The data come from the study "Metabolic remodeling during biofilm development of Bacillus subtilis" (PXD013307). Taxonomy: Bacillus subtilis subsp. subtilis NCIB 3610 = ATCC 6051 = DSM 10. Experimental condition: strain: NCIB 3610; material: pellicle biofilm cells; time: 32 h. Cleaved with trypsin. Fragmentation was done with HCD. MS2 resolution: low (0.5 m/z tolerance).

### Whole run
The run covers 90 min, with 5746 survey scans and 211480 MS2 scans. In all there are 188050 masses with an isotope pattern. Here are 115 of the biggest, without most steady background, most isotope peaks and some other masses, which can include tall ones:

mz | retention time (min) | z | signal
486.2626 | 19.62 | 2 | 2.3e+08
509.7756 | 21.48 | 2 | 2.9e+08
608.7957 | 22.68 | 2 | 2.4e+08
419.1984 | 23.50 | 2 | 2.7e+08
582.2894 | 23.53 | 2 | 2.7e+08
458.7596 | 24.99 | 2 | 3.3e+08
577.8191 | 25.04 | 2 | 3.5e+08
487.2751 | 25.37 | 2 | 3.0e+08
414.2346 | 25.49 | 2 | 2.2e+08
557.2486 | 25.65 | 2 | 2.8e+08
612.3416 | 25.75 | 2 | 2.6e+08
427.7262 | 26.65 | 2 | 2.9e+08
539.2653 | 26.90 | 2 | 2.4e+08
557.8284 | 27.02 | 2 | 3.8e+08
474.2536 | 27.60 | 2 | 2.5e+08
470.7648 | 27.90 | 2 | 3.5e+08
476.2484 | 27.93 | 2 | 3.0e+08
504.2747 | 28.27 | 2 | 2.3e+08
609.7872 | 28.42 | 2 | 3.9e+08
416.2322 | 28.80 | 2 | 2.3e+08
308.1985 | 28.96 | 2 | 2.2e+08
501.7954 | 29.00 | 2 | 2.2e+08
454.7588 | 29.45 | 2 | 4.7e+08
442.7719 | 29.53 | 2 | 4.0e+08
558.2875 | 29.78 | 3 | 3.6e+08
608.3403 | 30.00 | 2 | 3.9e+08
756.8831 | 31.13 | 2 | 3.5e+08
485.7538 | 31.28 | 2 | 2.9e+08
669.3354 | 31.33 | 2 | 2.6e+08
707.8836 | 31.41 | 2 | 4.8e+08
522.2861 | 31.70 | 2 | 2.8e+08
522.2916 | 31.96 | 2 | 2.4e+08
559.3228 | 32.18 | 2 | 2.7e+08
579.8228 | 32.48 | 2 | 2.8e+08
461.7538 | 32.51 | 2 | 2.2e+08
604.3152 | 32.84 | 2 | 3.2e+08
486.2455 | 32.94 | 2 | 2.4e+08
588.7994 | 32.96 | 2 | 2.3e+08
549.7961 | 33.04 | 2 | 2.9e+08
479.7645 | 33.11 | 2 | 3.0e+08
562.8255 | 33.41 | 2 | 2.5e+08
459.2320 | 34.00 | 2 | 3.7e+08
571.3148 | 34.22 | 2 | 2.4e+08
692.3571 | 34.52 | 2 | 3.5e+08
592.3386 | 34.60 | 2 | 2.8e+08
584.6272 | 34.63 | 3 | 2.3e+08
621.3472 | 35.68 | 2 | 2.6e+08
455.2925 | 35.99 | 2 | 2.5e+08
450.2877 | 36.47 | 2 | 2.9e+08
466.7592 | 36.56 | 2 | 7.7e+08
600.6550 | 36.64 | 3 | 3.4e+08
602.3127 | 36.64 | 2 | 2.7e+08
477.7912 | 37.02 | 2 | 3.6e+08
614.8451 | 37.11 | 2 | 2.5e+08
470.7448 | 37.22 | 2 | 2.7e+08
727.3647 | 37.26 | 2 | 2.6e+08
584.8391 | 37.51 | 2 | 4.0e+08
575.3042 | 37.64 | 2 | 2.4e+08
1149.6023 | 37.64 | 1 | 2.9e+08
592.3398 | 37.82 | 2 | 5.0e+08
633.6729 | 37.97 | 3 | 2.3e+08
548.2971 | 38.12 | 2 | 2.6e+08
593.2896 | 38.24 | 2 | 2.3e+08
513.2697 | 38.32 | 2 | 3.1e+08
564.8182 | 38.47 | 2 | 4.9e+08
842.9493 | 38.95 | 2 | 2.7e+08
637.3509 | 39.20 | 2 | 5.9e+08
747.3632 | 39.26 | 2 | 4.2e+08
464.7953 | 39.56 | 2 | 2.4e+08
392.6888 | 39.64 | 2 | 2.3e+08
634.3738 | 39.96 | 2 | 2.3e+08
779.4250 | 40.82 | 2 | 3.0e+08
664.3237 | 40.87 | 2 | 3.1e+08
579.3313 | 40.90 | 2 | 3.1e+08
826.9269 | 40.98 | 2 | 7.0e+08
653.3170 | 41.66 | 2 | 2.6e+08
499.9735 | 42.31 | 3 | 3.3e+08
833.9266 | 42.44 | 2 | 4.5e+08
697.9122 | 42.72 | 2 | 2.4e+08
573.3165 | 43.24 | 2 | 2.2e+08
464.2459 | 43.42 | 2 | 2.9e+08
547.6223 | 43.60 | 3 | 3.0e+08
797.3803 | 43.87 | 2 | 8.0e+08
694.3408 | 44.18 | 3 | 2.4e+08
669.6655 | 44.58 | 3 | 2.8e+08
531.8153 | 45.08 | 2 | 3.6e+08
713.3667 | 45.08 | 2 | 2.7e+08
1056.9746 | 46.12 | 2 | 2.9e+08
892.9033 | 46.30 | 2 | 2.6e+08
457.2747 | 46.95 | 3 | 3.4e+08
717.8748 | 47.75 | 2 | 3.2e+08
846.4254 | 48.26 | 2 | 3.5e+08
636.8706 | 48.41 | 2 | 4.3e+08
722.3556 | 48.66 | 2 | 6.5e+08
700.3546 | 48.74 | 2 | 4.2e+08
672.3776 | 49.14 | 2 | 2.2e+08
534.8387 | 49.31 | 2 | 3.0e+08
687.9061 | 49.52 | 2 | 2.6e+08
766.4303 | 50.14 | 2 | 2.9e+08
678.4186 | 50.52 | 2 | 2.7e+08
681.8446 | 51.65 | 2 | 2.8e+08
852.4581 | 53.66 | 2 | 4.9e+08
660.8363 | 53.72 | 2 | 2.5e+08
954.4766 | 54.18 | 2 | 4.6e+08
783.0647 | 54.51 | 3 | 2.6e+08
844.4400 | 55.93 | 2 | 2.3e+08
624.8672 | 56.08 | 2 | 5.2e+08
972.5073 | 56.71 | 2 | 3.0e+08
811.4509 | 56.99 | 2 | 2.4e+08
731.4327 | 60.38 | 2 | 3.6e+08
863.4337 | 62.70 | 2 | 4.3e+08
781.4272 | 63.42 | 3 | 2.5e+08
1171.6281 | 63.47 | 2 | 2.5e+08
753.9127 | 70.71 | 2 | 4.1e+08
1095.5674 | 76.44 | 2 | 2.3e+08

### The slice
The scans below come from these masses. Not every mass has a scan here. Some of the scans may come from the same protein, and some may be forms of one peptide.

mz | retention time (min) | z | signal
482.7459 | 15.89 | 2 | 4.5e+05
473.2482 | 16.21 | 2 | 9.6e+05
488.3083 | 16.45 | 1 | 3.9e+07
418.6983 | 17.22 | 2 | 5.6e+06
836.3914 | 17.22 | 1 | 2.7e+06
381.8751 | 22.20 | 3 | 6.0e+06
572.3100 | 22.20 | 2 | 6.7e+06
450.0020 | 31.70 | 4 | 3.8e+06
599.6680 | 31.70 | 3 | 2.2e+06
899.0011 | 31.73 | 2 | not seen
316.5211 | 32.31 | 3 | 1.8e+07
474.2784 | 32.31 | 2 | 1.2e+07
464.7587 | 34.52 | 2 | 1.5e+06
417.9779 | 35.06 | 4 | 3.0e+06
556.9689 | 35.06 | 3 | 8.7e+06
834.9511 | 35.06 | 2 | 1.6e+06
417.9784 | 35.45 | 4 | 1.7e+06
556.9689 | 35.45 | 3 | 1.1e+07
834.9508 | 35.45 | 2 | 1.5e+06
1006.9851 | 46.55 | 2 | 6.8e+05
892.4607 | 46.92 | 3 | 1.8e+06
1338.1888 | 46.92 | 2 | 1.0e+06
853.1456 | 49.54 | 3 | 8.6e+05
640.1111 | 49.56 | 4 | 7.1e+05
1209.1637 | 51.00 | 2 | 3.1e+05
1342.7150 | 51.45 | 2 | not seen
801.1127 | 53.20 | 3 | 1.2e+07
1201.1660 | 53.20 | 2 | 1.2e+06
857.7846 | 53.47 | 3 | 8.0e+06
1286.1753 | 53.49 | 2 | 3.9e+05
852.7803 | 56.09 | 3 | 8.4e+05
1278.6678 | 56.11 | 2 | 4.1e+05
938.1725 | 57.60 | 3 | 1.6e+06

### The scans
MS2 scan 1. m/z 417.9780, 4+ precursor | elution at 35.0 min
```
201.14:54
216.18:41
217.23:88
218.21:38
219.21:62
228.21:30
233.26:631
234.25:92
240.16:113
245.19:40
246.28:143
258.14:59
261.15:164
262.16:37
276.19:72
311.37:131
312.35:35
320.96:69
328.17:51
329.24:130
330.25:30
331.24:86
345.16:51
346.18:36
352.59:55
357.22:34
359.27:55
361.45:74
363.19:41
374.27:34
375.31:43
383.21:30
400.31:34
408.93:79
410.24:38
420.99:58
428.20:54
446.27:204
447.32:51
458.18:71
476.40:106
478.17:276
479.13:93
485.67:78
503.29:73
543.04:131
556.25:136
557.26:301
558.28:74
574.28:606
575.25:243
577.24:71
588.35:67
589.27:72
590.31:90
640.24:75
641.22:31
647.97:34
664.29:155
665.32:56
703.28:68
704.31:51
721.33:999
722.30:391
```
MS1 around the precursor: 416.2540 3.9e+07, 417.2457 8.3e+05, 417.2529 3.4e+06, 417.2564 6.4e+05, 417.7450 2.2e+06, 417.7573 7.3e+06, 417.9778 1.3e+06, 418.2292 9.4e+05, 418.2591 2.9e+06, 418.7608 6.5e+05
Best match: GSIVDIDETVHSIRK
Confidence: moderate
Peak annotations:
mz,ion
543.04,y9++
329.24,a4
240.16,b3-H2O
476.40,y8-H2O++
590.31,y10-H2O++
503.29,y4
258.14,b3
357.22,b4

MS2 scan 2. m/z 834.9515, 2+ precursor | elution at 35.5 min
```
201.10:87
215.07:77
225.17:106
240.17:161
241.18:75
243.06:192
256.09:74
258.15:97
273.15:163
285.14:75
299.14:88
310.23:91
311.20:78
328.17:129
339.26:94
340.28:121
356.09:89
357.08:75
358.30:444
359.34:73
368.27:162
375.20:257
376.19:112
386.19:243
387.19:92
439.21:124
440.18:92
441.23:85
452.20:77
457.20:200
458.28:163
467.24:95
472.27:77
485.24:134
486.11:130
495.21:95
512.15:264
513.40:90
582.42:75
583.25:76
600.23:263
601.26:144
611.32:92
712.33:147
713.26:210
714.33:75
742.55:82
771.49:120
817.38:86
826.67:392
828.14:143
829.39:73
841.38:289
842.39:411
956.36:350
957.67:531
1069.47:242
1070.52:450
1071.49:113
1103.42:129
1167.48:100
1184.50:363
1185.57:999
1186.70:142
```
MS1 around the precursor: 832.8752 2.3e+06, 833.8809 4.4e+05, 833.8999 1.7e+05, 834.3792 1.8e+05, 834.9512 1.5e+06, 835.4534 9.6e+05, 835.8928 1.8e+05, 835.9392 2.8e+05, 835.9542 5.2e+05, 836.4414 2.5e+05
Best match: KGSIVDIDETVHSIR
Confidence: very high
Peak annotations:
mz,ion
826.67,parent-NH3++
1184.50,y10
956.36,y8
841.38,y7
512.15,y4
600.23,b6
375.20,y3
386.19,b4
1069.47,y9
713.26,b7
457.20,a5
273.15,b3
712.33,y6
485.24,b5
1167.48,y10-NH3
495.21,y4-NH3
467.24,b5-H2O
611.32,y5
742.55,y13++
583.25,b6-NH3
582.42,b6-H2O
714.33,b7 M+1
256.09,b3-NH3

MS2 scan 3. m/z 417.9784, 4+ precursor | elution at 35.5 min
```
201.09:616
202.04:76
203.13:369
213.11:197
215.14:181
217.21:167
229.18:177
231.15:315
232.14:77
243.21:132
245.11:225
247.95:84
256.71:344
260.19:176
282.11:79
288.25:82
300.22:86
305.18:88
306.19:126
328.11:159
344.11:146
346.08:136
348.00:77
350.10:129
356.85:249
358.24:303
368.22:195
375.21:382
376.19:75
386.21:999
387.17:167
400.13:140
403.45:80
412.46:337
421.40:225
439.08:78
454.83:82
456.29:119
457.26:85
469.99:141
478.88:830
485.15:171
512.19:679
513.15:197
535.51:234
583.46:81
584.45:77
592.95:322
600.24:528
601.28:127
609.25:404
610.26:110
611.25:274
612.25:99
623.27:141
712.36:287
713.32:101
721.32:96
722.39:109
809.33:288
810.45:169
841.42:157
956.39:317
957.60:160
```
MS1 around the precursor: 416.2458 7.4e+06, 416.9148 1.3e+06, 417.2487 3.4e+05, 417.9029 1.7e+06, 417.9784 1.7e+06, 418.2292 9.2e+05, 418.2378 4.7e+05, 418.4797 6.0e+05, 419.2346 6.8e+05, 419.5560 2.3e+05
The same neutral mass as scan 2, in a different charge state and at about the same time. Shared peaks include that scan's b5, b6, y3, y4, y5, y6, y7 and y8.
Best match: KGSIVDIDETVHSIR
Confidence: very high
Peak annotations:
mz,ion
386.21,b4
478.88,y8++
512.19,y4
600.24,b6
375.21,y3
256.71,y4++
592.95,y10++
956.39,y8
712.36,y6
611.25,y5
535.51,y9++
245.11,a3
421.40,y7++
513.15,y4 M+1
485.15,b5
387.17,b4 M+1
841.42,y7
243.21,b5++
601.28,b6 M+1
306.19,y5++
612.25,y5 M+1
288.25,y2
376.19,y3 M+1

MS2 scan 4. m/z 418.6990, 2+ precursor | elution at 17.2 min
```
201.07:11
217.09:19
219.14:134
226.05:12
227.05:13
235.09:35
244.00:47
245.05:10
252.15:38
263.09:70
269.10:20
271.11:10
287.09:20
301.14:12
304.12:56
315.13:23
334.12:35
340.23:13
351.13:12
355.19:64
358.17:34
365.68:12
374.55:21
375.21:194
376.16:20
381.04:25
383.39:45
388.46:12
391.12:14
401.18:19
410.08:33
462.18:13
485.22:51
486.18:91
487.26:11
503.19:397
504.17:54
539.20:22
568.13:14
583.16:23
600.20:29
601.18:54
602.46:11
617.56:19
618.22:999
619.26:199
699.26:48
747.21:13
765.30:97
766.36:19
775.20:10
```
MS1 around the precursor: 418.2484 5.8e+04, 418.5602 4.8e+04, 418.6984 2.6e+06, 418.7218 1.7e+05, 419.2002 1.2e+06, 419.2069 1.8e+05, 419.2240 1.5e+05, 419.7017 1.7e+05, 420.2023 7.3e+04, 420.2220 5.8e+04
Best match: AFDQAER
Confidence: very high
Peak annotations:
mz,ion
618.22,y5
503.19,y4
619.26,y5 M+1
375.21,y3
219.14,b2
765.30,y6
486.18,y4-NH3
304.12,y2
504.17,y4 M+1
601.18,y5-NH3
485.22,y4-H2O
252.15,y4++
334.12,b3
358.17,y3-NH3
600.20,y5-H2O
287.09,y2-NH3
376.16,y3 M+1
766.36,y6 M+1
487.26,y4-NH3 M+1

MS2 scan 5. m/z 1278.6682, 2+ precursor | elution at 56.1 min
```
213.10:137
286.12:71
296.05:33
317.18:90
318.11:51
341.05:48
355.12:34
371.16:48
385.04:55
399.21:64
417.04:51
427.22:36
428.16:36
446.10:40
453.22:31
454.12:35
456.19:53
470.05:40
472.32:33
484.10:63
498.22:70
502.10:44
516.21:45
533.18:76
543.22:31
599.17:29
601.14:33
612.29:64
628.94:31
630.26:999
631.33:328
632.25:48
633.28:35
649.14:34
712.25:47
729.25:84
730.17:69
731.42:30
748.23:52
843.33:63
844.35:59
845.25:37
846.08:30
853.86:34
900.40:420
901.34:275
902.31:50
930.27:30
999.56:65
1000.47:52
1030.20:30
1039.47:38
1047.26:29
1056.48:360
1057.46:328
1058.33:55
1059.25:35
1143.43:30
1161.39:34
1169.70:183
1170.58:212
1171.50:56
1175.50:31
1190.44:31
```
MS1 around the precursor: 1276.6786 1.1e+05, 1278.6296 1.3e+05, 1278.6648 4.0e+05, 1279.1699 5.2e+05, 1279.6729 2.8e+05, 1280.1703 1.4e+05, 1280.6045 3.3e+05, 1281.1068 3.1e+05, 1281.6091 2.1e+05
Best match: VIVGEMTDDSLNIIGVGNVPSEGLK
Confidence: very high
Peak annotations:
mz,ion
630.26,y6
900.40,y9
1056.48,y11
631.33,y6 M+1
901.34,y9 M+1
1169.70,y12
213.10,b2
317.18,y3
729.25,y7
533.18,y5
498.22,b5
999.56,y10
612.29,y6-H2O
843.33,y8
1000.47,y10 M+1
516.21,y5-NH3
446.10,y4
1039.47,y11-NH3

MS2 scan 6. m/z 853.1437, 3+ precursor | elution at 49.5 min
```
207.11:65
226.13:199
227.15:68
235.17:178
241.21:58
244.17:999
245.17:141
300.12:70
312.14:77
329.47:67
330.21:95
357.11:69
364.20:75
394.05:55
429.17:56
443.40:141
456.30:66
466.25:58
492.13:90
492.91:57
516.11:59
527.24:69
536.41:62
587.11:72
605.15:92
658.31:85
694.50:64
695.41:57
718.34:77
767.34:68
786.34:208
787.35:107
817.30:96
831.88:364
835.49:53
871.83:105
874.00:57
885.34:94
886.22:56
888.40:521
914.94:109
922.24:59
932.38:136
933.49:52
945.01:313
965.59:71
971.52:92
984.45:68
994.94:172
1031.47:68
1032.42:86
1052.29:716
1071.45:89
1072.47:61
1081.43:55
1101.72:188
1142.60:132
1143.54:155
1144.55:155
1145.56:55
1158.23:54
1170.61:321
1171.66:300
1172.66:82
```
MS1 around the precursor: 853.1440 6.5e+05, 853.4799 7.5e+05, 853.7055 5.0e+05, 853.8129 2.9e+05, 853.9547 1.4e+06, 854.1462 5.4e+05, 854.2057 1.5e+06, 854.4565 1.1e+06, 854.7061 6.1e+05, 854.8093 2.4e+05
Best match: RVMEAAQVVSVPHEQLIVDVIPK
Confidence: very high
Peak annotations:
mz,ion
244.17,y2
888.40,b16++
831.88,b15++
1170.61,b11
1171.66,b11 M+1
786.34,b7
226.13,y2-H2O
443.40,b8++
1142.60,y21-H2O++ or a11
885.34,b8
1071.45,b10
658.31,b6
587.11,b5
357.11,y3
767.34,b14++
984.45,b9
456.30,y4
536.41,b10++
1072.47,b10 M+1
516.11,b4
886.22,b8 M+1

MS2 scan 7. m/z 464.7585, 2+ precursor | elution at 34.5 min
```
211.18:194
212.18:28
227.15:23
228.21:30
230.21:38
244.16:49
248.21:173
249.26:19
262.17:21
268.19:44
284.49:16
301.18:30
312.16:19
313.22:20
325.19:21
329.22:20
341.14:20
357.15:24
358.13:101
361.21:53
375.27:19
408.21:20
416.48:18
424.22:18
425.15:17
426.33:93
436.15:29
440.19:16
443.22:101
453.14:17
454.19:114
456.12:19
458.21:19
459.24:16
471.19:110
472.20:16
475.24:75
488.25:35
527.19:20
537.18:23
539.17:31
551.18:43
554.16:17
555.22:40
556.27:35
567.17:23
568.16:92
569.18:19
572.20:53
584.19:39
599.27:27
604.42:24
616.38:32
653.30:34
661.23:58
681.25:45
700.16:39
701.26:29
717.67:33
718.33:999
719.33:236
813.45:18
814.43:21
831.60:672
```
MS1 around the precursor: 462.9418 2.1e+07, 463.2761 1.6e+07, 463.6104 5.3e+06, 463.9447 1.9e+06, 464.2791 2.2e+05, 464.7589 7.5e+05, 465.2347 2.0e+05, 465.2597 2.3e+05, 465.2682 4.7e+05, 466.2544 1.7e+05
Best match: PLGGENITK
Confidence: very high
Peak annotations:
mz,ion
718.33,y7
831.60,y8
719.33,y7 M+1
211.18,b2
248.21,y2
454.19,b5
568.16,b6
475.24,y4
661.23,y6
361.21,y3
681.25,b7
268.19,b3
551.18,b6-NH3
230.21,y2-H2O
436.15,b5-H2O
604.42,y5
325.19,b4
814.43,y8-NH3
569.18,b6 M+1

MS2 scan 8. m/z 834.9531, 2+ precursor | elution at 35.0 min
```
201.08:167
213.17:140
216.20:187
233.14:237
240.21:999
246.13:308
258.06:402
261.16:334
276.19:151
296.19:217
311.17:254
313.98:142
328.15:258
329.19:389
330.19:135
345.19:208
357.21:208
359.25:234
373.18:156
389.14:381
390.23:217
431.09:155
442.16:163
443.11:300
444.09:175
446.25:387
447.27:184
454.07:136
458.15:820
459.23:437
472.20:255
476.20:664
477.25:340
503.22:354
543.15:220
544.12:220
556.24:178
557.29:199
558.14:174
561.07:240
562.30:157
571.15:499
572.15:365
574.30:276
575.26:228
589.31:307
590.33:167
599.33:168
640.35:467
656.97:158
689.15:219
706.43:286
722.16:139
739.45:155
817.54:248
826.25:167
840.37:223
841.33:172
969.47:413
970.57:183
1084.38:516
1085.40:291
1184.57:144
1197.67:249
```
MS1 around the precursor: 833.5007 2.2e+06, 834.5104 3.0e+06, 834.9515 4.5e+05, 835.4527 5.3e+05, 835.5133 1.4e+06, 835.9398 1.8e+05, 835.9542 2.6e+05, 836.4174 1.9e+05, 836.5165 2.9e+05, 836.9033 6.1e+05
Best match: GSIVDIDETVHSIRK
Confidence: very high
Peak annotations:
mz,ion
1084.38,y9
640.35,y5
969.47,y8
258.06,b3
329.19,a4
503.22,y4
1085.40,y9 M+1
706.43,y12++
472.20,b5
1197.67,y10
840.37,y7
357.21,b4
557.29,a6
970.57,y8 M+1
599.33,y10++
656.97,y11++
739.45,y6
454.07,b5-H2O

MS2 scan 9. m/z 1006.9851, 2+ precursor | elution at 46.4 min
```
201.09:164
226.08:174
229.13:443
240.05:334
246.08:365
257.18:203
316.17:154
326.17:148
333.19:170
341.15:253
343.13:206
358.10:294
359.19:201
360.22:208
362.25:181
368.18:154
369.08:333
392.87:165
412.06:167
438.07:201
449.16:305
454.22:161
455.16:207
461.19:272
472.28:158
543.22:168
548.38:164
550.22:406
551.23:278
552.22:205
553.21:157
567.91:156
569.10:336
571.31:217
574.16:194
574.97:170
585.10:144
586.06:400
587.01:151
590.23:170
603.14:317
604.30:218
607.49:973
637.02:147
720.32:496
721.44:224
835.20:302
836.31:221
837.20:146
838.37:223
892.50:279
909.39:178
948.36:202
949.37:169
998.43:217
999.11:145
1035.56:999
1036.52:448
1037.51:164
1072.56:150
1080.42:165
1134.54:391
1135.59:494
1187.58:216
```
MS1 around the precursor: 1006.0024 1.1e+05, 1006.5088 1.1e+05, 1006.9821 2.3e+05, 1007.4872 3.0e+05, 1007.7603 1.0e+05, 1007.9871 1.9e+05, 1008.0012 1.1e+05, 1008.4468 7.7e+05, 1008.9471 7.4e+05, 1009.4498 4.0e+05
Best match: MNNNELYVSLDIGTSNTK
Confidence: very high
Peak annotations:
mz,ion
1035.56,y10
720.32,y7
1036.52,y10 M+1
550.22,y5
586.06,b5-NH3
1134.54,y11
246.08,b2
603.14,b5
449.16,y4
835.20,y8
721.44,y7 M+1
360.22,b3
343.13,b3-NH3
948.36,y9
362.25,y3
590.23,y6-NH3
567.91,y11++
587.01,b5-NH3 M+1
585.10,b5-H2O

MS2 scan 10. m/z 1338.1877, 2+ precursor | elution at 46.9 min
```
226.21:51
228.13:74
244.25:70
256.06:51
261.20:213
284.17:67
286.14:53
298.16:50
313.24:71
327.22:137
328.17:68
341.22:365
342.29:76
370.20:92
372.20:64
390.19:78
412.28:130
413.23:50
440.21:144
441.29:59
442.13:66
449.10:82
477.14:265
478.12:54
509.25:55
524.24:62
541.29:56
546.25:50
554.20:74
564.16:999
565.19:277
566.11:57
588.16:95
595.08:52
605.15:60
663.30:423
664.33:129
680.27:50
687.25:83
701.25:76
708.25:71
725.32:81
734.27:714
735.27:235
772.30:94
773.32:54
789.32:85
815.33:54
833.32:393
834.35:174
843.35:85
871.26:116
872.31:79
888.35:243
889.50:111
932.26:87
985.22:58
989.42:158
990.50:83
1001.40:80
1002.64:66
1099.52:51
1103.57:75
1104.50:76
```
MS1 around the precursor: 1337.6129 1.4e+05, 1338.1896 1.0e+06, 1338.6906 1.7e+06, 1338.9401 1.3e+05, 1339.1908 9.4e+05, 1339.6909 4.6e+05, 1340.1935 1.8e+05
Best match: AIVGVNGNYINIQDTNGVVAVSSENK
Confidence: very high
Peak annotations:
mz,ion
564.16,y5
734.27,y7
663.30,y6
833.32,y8
341.22,b4
565.19,y5 M+1
477.14,y4
888.35,b9
735.27,y7 M+1
261.20,y2
834.35,y8 M+1
989.42,y10
440.21,b5
412.28,a5
664.33,y6 M+1
871.26,b9-NH3
889.50,b9 M+1
932.26,y9
990.50,y10 M+1
725.32,b8
1001.40,b10
872.31,b9-NH3 M+1
390.19,y3
1103.57,y11
554.20,b6
708.25,b8-NH3
313.24,a4
284.17,b3
441.29,b5 M+1
478.12,y4 M+1
815.33,y8-H2O
256.06,a3
546.25,y5-H2O

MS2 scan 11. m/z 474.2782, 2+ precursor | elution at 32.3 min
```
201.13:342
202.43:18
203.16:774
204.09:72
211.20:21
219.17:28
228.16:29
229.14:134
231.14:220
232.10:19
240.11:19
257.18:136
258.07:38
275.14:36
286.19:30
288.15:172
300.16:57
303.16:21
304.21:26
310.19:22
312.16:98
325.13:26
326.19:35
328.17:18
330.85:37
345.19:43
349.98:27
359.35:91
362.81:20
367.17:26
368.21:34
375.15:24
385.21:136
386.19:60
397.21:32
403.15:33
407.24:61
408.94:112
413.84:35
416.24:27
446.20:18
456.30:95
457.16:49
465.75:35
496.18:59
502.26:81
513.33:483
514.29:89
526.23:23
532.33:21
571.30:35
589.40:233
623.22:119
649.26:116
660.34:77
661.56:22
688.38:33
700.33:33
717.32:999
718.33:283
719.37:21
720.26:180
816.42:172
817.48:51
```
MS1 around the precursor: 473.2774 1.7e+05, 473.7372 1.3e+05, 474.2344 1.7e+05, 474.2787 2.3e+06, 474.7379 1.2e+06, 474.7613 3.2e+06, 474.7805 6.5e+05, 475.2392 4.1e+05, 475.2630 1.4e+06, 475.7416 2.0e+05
Best match: MVGFPLRK
Confidence: very high
Peak annotations:
mz,ion
717.32,y6
203.16,a2
513.33,y4
718.33,y6 M+1
231.14,b2
816.42,y7
288.15,b3
257.18,y4++
408.94,y7++
359.35,y6++
660.34,y5
817.48,y7 M+1
700.33,y6-NH3
286.19,y2-NH3
416.24,y3
532.33,b5
303.16,y2

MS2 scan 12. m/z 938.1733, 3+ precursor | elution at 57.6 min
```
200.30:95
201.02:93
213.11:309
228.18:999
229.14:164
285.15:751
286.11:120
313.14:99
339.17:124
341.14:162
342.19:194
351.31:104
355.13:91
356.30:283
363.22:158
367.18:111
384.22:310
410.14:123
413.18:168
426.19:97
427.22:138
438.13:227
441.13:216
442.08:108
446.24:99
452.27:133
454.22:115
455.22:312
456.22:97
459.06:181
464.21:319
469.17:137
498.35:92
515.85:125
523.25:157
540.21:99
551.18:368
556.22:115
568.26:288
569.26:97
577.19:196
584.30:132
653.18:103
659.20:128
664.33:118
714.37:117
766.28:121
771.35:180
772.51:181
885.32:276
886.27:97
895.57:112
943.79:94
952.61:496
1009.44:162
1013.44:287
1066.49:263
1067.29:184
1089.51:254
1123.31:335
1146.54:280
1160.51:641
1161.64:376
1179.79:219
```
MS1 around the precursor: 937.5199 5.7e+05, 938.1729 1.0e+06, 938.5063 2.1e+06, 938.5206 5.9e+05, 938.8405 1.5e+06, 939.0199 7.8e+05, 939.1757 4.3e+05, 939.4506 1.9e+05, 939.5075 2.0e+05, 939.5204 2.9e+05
Best match: NLGVALIDIGGGSTTIAVFQNGHLTSTR
Confidence: very high
Peak annotations:
mz,ion
228.18,b2
285.15,b3
1160.51,y10
952.61,y19++
1161.64,y10 M+1
1123.31,y22++
464.21,y4
455.22,b5
384.22,b4
568.26,b6
1013.44,y9
885.32,y8
1066.49,y21++
1179.79,y23++
577.19,y5
771.35,y7
1009.44,y20++
363.22,y3
427.22,a5
515.85,y14+++
664.33,b7-NH3
714.37,y6
895.57,y17++
367.18,b4-NH3
456.22,b5 M+1
886.27,y8 M+1
569.26,b6 M+1

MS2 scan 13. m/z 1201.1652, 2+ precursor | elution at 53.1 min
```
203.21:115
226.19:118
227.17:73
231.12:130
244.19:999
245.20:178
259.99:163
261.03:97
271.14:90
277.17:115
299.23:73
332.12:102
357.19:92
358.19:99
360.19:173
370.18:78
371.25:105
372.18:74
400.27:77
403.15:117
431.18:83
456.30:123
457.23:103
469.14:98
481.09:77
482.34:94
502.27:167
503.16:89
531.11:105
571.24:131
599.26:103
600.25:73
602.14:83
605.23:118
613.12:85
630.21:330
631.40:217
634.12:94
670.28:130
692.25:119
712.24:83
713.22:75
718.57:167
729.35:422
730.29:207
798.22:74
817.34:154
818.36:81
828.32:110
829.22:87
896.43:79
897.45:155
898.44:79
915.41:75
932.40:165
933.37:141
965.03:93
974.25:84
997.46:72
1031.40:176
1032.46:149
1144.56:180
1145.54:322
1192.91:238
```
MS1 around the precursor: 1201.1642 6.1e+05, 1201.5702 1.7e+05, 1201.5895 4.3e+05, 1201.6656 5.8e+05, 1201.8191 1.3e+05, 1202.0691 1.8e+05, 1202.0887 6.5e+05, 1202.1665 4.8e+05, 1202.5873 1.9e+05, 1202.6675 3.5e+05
Relative to scan 6, the neutral mass is about 156.09 Da lighter. The peaks in common include scan 6's y2, y3 and y4. Shifted by that mass: that scan's b4 to 360.19 (b3 here), b5 to 431.18 (b4 here), b6 to 502.27 (b5 here), b7 to 630.21 (b6 here), b8 to 729.35 (b7 here).
Best match: VMEAAQVVSVPHEQLIVDVIPK
Confidence: very high
Peak annotations:
mz,ion
244.19,y2
729.35,b7
630.21,b6
730.29,b7 M+1
360.19,b3
502.27,b5
897.45,b9-H2O
571.24,y5
670.28,y6
231.12,b2
456.30,y4
226.19,y2-H2O
403.15,a4
203.21,a2
332.12,a3
357.19,y3
431.18,b4
712.24,b7-NH3
896.43,y8
915.41,b9
997.46,b10-NH3

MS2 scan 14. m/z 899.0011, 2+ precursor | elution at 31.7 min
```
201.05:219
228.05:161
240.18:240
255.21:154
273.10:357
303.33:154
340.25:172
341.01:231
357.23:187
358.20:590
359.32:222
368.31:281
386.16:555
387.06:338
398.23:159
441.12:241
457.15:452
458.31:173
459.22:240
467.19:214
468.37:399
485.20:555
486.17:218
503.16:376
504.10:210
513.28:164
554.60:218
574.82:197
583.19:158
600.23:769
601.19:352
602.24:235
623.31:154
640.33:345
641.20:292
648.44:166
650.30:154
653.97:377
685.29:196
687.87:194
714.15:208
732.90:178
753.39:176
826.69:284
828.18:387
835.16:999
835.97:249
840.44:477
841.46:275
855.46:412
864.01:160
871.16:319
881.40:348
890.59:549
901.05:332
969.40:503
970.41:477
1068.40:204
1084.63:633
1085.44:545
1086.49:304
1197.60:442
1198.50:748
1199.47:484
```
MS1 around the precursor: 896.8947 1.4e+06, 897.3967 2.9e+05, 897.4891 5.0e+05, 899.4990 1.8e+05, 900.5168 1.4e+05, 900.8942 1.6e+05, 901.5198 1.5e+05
Against scan 8, this peptide measures about 128.10 Da heavier. Shared peaks include scan 8's y4, y5, y7, y8, y9 and y10. Shifted by that mass: that scan's b3 to 386.16 (b4 here), b4 to 485.20 (b5 here), b5 to 600.23 (b6 here).
Best match: KGSIVDIDETVHSIRK
Confidence: very high
Peak annotations:
mz,ion
835.16,y15++
600.23,b6
1084.63,y9
358.20,a4
485.20,b5
386.16,b4
1085.44,y9 M+1
969.40,y8
840.44,y7
1197.60,y10
503.16,y4
273.10,b3
601.19,b6 M+1
640.33,y5
841.46,y7 M+1
486.17,b5 M+1
467.19,b5-H2O
685.29,a7
398.23,y3-H2O
583.19,b6-NH3
255.21,b3-H2O
623.31,y5-NH3

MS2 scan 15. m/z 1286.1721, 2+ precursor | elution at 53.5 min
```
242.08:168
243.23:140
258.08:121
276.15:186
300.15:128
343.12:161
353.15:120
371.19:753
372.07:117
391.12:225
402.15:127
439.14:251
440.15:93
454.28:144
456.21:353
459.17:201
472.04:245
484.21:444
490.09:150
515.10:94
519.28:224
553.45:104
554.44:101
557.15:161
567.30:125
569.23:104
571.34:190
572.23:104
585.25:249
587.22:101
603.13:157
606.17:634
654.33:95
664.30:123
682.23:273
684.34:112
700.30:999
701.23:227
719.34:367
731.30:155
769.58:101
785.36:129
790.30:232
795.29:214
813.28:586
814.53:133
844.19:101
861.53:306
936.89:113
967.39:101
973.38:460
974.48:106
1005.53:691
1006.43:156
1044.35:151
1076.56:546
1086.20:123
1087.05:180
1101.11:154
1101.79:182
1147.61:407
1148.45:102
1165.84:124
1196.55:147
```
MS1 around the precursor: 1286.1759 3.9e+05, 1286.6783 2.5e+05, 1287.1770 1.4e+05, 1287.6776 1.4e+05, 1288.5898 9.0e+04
Best match: AGIEITDIC(+57.02)LQPLAAGSAALSKDEK
Confidence: very high
Peak annotations:
mz,ion
700.30,b7
371.19,b4
1005.53,y10
606.17,y5
813.28,b8
1076.56,y11
973.38,b9
484.21,b5
1147.61,y12
719.34,y6
456.21,a5
861.53,y8
682.23,b7-H2O
585.25,b6
790.30,y7
701.23,b7 M+1
391.12,y3
519.28,y4
795.29,b8-H2O
276.15,y2
242.08,b3
343.12,a4
1006.43,y10 M+1
1101.11,y21++
1196.55,b11-H2O
785.36,a8
567.30,b6-H2O
258.08,y2-H2O
353.15,b4-H2O
372.07,b4 M+1
974.48,b9 M+1
1148.45,y12 M+1

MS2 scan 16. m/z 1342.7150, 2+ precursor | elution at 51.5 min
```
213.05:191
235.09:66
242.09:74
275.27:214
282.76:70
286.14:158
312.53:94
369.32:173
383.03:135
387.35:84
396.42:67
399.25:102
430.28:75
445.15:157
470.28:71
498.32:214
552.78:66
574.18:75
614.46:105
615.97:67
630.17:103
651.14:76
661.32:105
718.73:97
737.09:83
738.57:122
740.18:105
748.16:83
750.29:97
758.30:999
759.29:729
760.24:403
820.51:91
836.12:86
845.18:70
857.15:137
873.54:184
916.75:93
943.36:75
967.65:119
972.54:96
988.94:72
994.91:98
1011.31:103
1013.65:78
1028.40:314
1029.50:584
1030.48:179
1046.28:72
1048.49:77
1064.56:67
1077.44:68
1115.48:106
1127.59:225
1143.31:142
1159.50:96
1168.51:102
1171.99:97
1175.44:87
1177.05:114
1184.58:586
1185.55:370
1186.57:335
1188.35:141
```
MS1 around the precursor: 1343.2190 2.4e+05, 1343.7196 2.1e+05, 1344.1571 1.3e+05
Relative to scan 5, the neutral mass is about 128.09 Da heavier. The peaks in common include that scan's b2 and b5. Moved by the same mass: that scan's y3 to 445.15 (y4 here), y4 to 574.18 (y5 here), y5 to 661.32 (y6 here), y6 to 758.30 (y7 here), y9 to 1028.40 (y10 here).
Best match: VIVGEMTDDSLNIIGVGNVPSEGLKK
Confidence: very high
Peak annotations:
mz,ion
758.30,y7
1184.58,y12
1029.50,b10-H2O
1185.55,y12 M+1
1028.40,y10
1127.59,y11
275.27,y2
498.32,b5
213.05,b2
1030.48,b10-H2O M+1
369.32,b4
445.15,y4
661.32,y6
943.36,b9-NH3
574.18,y5
470.28,a5
845.18,b8

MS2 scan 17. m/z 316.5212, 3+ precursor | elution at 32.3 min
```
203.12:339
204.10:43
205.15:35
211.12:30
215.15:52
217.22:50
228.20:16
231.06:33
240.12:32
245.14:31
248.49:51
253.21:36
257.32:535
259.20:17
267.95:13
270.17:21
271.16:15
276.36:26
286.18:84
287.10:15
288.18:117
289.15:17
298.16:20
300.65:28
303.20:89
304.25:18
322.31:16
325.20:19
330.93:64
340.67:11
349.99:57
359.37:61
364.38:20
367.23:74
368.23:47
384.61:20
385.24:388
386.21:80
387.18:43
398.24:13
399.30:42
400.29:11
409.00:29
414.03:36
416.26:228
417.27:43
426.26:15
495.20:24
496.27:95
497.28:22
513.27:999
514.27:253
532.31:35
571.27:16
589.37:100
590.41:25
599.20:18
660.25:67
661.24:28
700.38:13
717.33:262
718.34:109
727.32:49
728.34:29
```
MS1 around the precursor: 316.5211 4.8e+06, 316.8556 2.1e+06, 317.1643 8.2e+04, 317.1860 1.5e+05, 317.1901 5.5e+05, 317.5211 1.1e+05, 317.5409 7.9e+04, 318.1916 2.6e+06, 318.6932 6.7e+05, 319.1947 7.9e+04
The same neutral mass as scan 11, at another charge and at about the same time. The peaks in common include that scan's b2, b3, b5, y2, y3, y4, y4++ and y6.
Best match: MVGFPLRK
Confidence: very high
Peak annotations:
mz,ion
513.27,y4
257.32,y4++
203.12,a2
717.33,y6
514.27,y4 M+1
416.26,y3
288.18,b3
718.34,y6 M+1
496.27,y4-NH3
303.20,y2
286.18,y2-NH3
417.27,y3 M+1
532.31,b5
231.06,b2
497.28,y4-NH3 M+1

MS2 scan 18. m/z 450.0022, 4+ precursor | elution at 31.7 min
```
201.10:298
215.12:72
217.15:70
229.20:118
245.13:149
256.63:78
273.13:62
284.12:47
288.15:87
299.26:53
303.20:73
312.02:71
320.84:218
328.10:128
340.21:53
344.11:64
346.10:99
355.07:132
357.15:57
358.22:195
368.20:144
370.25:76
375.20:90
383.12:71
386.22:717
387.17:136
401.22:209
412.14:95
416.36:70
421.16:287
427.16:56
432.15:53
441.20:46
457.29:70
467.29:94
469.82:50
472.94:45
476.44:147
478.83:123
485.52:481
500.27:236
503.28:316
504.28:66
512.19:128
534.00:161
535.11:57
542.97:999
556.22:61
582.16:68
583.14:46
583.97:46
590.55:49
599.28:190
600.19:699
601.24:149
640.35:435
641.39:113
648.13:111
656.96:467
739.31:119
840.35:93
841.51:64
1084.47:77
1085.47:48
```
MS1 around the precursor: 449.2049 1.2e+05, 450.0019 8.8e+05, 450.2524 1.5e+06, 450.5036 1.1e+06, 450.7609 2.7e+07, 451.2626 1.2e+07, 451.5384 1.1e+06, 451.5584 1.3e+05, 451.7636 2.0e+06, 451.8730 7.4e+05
The same neutral mass as scan 14, in a different charge state and at about the same time. The peaks in common include that scan's b3, b4, b6, y4, y5, y7 and y9.
Best match: KGSIVDIDETVHSIRK
Confidence: very high
Peak annotations:
mz,ion
542.97,y9++
386.22,b4
600.19,b6
485.52,y8++
656.96,y11++
640.35,y5
503.28,y4
320.84,y5++
358.22,a4
599.28,y10++
245.13,a3
601.24,b6 M+1
476.44,y8-H2O++
368.20,b4-H2O
387.17,b4 M+1
739.31,y6
641.39,y5 M+1
648.13,b12++ or y11-H2O++
467.29,b5-H2O
840.35,y7
1084.47,y9
370.25,y6++
303.20,y2
416.36,y3
457.29,a5
504.28,y4 M+1
841.51,y7 M+1
273.13,b3
357.15,b7++
1085.47,y9 M+1

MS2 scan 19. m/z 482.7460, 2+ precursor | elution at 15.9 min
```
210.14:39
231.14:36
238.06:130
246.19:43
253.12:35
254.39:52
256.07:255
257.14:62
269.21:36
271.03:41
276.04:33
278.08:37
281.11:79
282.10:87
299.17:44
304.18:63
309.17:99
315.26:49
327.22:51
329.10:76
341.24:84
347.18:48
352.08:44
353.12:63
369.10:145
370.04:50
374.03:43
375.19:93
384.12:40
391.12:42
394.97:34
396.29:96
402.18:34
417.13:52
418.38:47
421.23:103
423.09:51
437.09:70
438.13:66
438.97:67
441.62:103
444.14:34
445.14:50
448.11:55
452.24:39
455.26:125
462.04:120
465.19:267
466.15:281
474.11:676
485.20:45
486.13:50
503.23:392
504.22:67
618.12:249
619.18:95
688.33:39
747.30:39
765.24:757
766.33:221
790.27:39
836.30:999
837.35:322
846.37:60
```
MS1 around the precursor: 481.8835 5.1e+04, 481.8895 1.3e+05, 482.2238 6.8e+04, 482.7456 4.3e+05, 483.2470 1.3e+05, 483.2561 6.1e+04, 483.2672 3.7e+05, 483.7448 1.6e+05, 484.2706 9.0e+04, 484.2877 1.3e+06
Compared with scan 4, this peptide measures about 128.09 Da heavier. Recurring here: that scan's y2, y3, y4, y5 and y6. Moved by the same mass: that scan's b2 to 347.18 (b3 here), b3 to 462.04 (b4 here).
Best match: KAFDQAER
Confidence: very high
Peak annotations:
mz,ion
836.30,y7
765.24,y6
474.11,parent-H2O++
503.23,y4
837.35,y7 M+1
618.12,y5
766.33,y6 M+1
462.04,b4
619.18,y5 M+1
375.19,y3
329.10,b3-H2O
504.22,y4 M+1
304.18,y2
445.14,b4-NH3
486.13,y4-NH3
347.18,b3
485.20,y4-H2O
747.30,y6-H2O
790.27,b7
444.14,b4-H2O

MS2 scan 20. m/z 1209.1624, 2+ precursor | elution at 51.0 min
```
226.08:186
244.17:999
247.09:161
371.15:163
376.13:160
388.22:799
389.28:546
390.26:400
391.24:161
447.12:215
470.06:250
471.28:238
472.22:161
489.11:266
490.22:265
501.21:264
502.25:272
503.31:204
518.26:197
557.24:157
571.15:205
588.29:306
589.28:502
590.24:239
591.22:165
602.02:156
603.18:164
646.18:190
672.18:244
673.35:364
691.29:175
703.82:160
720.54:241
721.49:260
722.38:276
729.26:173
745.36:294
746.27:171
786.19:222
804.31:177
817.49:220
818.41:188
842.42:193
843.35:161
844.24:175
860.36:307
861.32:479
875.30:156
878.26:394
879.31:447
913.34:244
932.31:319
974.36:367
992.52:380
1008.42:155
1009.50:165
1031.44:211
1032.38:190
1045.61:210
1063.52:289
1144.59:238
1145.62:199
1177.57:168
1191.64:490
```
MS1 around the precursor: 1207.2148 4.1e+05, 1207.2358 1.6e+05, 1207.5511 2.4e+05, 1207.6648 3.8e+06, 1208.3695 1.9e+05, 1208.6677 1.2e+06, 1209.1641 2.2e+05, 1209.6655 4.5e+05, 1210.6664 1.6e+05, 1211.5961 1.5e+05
Against scan 13, the neutral mass is about 15.99 Da heavier. The peaks in common include that scan's y2 and y5. Moved by the same mass: that scan's b2 to 247.09, b3 to 376.13, b4 to 447.12, b5 to 518.26, b6 to 646.18.
Best match: VM(+15.99)EAAQVVSVPHEQLIVDVIPK
Confidence: very high
Peak annotations:
mz,ion
244.17,y2
745.36,b7
913.34,b9-H2O
447.12,b4
571.15,y5
518.26,b5
646.18,b6
226.08,y2-H2O
844.24,b8
746.27,b7 M+1
247.09,b2
376.13,b3

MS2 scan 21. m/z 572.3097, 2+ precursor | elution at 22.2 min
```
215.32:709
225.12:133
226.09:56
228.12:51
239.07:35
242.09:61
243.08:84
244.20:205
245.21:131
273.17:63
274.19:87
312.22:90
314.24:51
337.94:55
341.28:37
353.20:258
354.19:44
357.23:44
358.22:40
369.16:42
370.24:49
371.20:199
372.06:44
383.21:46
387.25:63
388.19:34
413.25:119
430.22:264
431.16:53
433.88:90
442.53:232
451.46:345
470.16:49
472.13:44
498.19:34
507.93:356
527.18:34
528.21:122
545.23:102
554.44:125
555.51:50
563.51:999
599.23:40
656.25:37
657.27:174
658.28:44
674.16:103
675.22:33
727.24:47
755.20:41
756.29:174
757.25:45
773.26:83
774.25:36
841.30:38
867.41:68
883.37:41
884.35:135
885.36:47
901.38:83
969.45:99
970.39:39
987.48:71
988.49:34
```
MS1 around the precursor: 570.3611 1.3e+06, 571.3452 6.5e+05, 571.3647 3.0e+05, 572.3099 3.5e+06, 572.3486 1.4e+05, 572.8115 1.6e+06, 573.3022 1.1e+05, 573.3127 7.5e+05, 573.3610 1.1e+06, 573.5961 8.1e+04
Best match: EIQVEDVRR
Confidence: very high
Peak annotations:
mz,ion
563.51,parent-H2O++
507.93,y8++
451.46,y7++
430.22,y3
353.20,b3-H2O
371.20,b3
657.27,y5-NH3
756.29,y6-NH3
884.35,y7-NH3
225.12,b2-H2O
528.21,y4-NH3
413.25,y3-NH3
674.16,y5
545.23,y4
969.45,b8
243.08,b2
773.26,y6
901.38,y7
273.17,y4++
387.25,y6++
431.16,y3 M+1
470.16,b4
885.36,y7-NH3 M+1
757.25,y6-NH3 M+1
658.28,y5-NH3 M+1
372.06,b3 M+1
883.37,y7-H2O
599.23,b5
970.39,b8 M+1
656.25,y5-H2O
774.25,y6 M+1
527.18,y4-H2O
675.22,y5 M+1

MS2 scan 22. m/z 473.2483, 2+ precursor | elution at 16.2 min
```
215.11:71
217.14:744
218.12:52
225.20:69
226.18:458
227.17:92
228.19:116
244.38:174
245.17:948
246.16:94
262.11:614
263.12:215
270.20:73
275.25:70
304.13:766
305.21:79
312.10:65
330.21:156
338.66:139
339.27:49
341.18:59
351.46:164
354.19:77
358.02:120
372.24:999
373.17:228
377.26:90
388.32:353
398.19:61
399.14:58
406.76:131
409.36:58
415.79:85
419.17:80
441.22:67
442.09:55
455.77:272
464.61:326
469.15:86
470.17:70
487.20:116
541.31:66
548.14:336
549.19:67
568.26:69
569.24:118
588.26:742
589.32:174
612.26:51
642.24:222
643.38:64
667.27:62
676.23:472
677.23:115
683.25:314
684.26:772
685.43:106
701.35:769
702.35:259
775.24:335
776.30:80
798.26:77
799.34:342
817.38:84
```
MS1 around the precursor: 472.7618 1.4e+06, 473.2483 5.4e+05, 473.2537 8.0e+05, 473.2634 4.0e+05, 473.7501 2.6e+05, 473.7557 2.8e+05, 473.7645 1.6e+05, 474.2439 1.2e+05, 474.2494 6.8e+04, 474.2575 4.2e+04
Best match: DEITDPKK
Confidence: very high
Peak annotations:
mz,ion
372.24,y3
245.17,b2
701.35,y6
217.14,a2
588.26,y5
799.34,b7
702.35,y6 M+1
373.17,y3 M+1
589.32,y5 M+1
244.38,y4++
351.46,y6++
330.21,a3
358.02,b3
487.20,y4
415.79,y7++
354.19,y3-H2O
275.25,y2
441.22,b4-H2O

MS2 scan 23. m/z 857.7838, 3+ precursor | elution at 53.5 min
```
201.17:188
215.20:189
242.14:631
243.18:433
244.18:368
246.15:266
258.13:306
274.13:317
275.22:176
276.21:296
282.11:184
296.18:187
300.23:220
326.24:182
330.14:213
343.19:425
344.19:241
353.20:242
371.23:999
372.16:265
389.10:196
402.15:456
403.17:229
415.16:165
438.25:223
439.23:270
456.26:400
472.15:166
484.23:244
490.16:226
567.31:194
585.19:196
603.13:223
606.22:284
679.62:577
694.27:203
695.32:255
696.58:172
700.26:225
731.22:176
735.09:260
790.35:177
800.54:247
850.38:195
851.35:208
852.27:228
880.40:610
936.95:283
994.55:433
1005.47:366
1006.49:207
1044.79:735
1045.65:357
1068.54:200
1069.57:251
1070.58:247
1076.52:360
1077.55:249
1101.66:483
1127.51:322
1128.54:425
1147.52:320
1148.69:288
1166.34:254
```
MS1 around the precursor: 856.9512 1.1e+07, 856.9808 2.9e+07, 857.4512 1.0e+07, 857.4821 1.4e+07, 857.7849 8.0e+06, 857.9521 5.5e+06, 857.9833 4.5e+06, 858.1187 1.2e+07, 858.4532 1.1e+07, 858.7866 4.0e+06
The same neutral mass as scan 15, in a different charge state and at about the same time. The peaks in common include scan 15's b6, b7, y2, y5, y7, y10, y11 and y12.
Best match: AGIEITDIC(+57.02)LQPLAAGSAALSKDEK
Confidence: very high
Peak annotations:
mz,ion
371.23,b4
1044.79,y20++
242.14,b3
880.40,y17++
679.62,y14++
1005.47,y10
1076.52,y11
1147.52,y12
258.13,y2-H2O
276.21,y2
606.22,y5
936.95,y18++
372.16,b4 M+1
1077.55,y11 M+1
484.23,b5
353.20,b4-H2O
700.26,b7
1006.49,y10 M+1
1068.54,b10-H2O
585.19,b6
567.31,b6-H2O
790.35,y7

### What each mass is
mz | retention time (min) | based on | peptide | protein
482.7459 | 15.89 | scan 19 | KAFDQAER | ftsA
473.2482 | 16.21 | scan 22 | DEITDPKK | ftsA
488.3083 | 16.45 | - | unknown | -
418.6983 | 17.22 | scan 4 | AFDQAER | ftsA
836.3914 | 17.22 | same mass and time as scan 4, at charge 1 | AFDQAER | ftsA
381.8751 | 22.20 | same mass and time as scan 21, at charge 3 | EIQVEDVRR | ftsA
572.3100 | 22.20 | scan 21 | EIQVEDVRR | ftsA
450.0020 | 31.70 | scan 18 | KGSIVDIDETVHSIRK | ftsA
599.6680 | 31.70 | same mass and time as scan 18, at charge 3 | KGSIVDIDETVHSIRK | ftsA
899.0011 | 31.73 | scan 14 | KGSIVDIDETVHSIRK | ftsA
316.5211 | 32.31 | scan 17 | MVGFPLRK | ftsA
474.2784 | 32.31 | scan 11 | MVGFPLRK | ftsA
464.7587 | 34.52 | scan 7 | PLGGENITK | ftsA
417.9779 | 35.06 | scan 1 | GSIVDIDETVHSIRK (uncertain) | ftsA, if the peptide is right
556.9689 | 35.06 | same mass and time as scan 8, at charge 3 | GSIVDIDETVHSIRK | ftsA
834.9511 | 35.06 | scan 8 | GSIVDIDETVHSIRK | ftsA
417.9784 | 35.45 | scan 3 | KGSIVDIDETVHSIR | ftsA
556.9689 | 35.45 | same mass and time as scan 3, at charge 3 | KGSIVDIDETVHSIR | ftsA
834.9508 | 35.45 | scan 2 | KGSIVDIDETVHSIR | ftsA
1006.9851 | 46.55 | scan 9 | MNNNELYVSLDIGTSNTK | ftsA
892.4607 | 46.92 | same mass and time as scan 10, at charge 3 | AIVGVNGNYINIQDTNGVVAVSSENK | ftsA
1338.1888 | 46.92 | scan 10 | AIVGVNGNYINIQDTNGVVAVSSENK | ftsA
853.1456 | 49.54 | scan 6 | RVMEAAQVVSVPHEQLIVDVIPK | ftsA
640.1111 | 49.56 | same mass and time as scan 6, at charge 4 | RVMEAAQVVSVPHEQLIVDVIPK | ftsA
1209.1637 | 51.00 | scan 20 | VM(+15.99)EAAQVVSVPHEQLIVDVIPK | ftsA
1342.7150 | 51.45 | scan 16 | VIVGEMTDDSLNIIGVGNVPSEGLKK | ftsA
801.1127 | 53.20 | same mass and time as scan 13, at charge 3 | VMEAAQVVSVPHEQLIVDVIPK | ftsA
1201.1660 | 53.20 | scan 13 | VMEAAQVVSVPHEQLIVDVIPK | ftsA
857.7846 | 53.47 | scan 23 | AGIEITDIC(+57.02)LQPLAAGSAALSKDEK | ftsA
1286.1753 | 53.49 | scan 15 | AGIEITDIC(+57.02)LQPLAAGSAALSKDEK | ftsA
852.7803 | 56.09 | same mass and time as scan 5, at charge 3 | VIVGEMTDDSLNIIGVGNVPSEGLK | ftsA
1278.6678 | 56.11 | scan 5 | VIVGEMTDDSLNIIGVGNVPSEGLK | ftsA
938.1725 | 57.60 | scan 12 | NLGVALIDIGGGSTTIAVFQNGHLTSTR | ftsA

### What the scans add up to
- Scans 2, 3, 4, 5, 6, 7, 8, 9, 10, 11, 12, 13, 14, 15, 16, 17, 18, 19, 20, 21, 22 and 23: 17 peptides of Cell division protein FtsA (ftsA, P28264). These scans cover residues 1-131, 139-146, 176-228 and 231-239 of its 440 residues. Scan 1 may belong here too.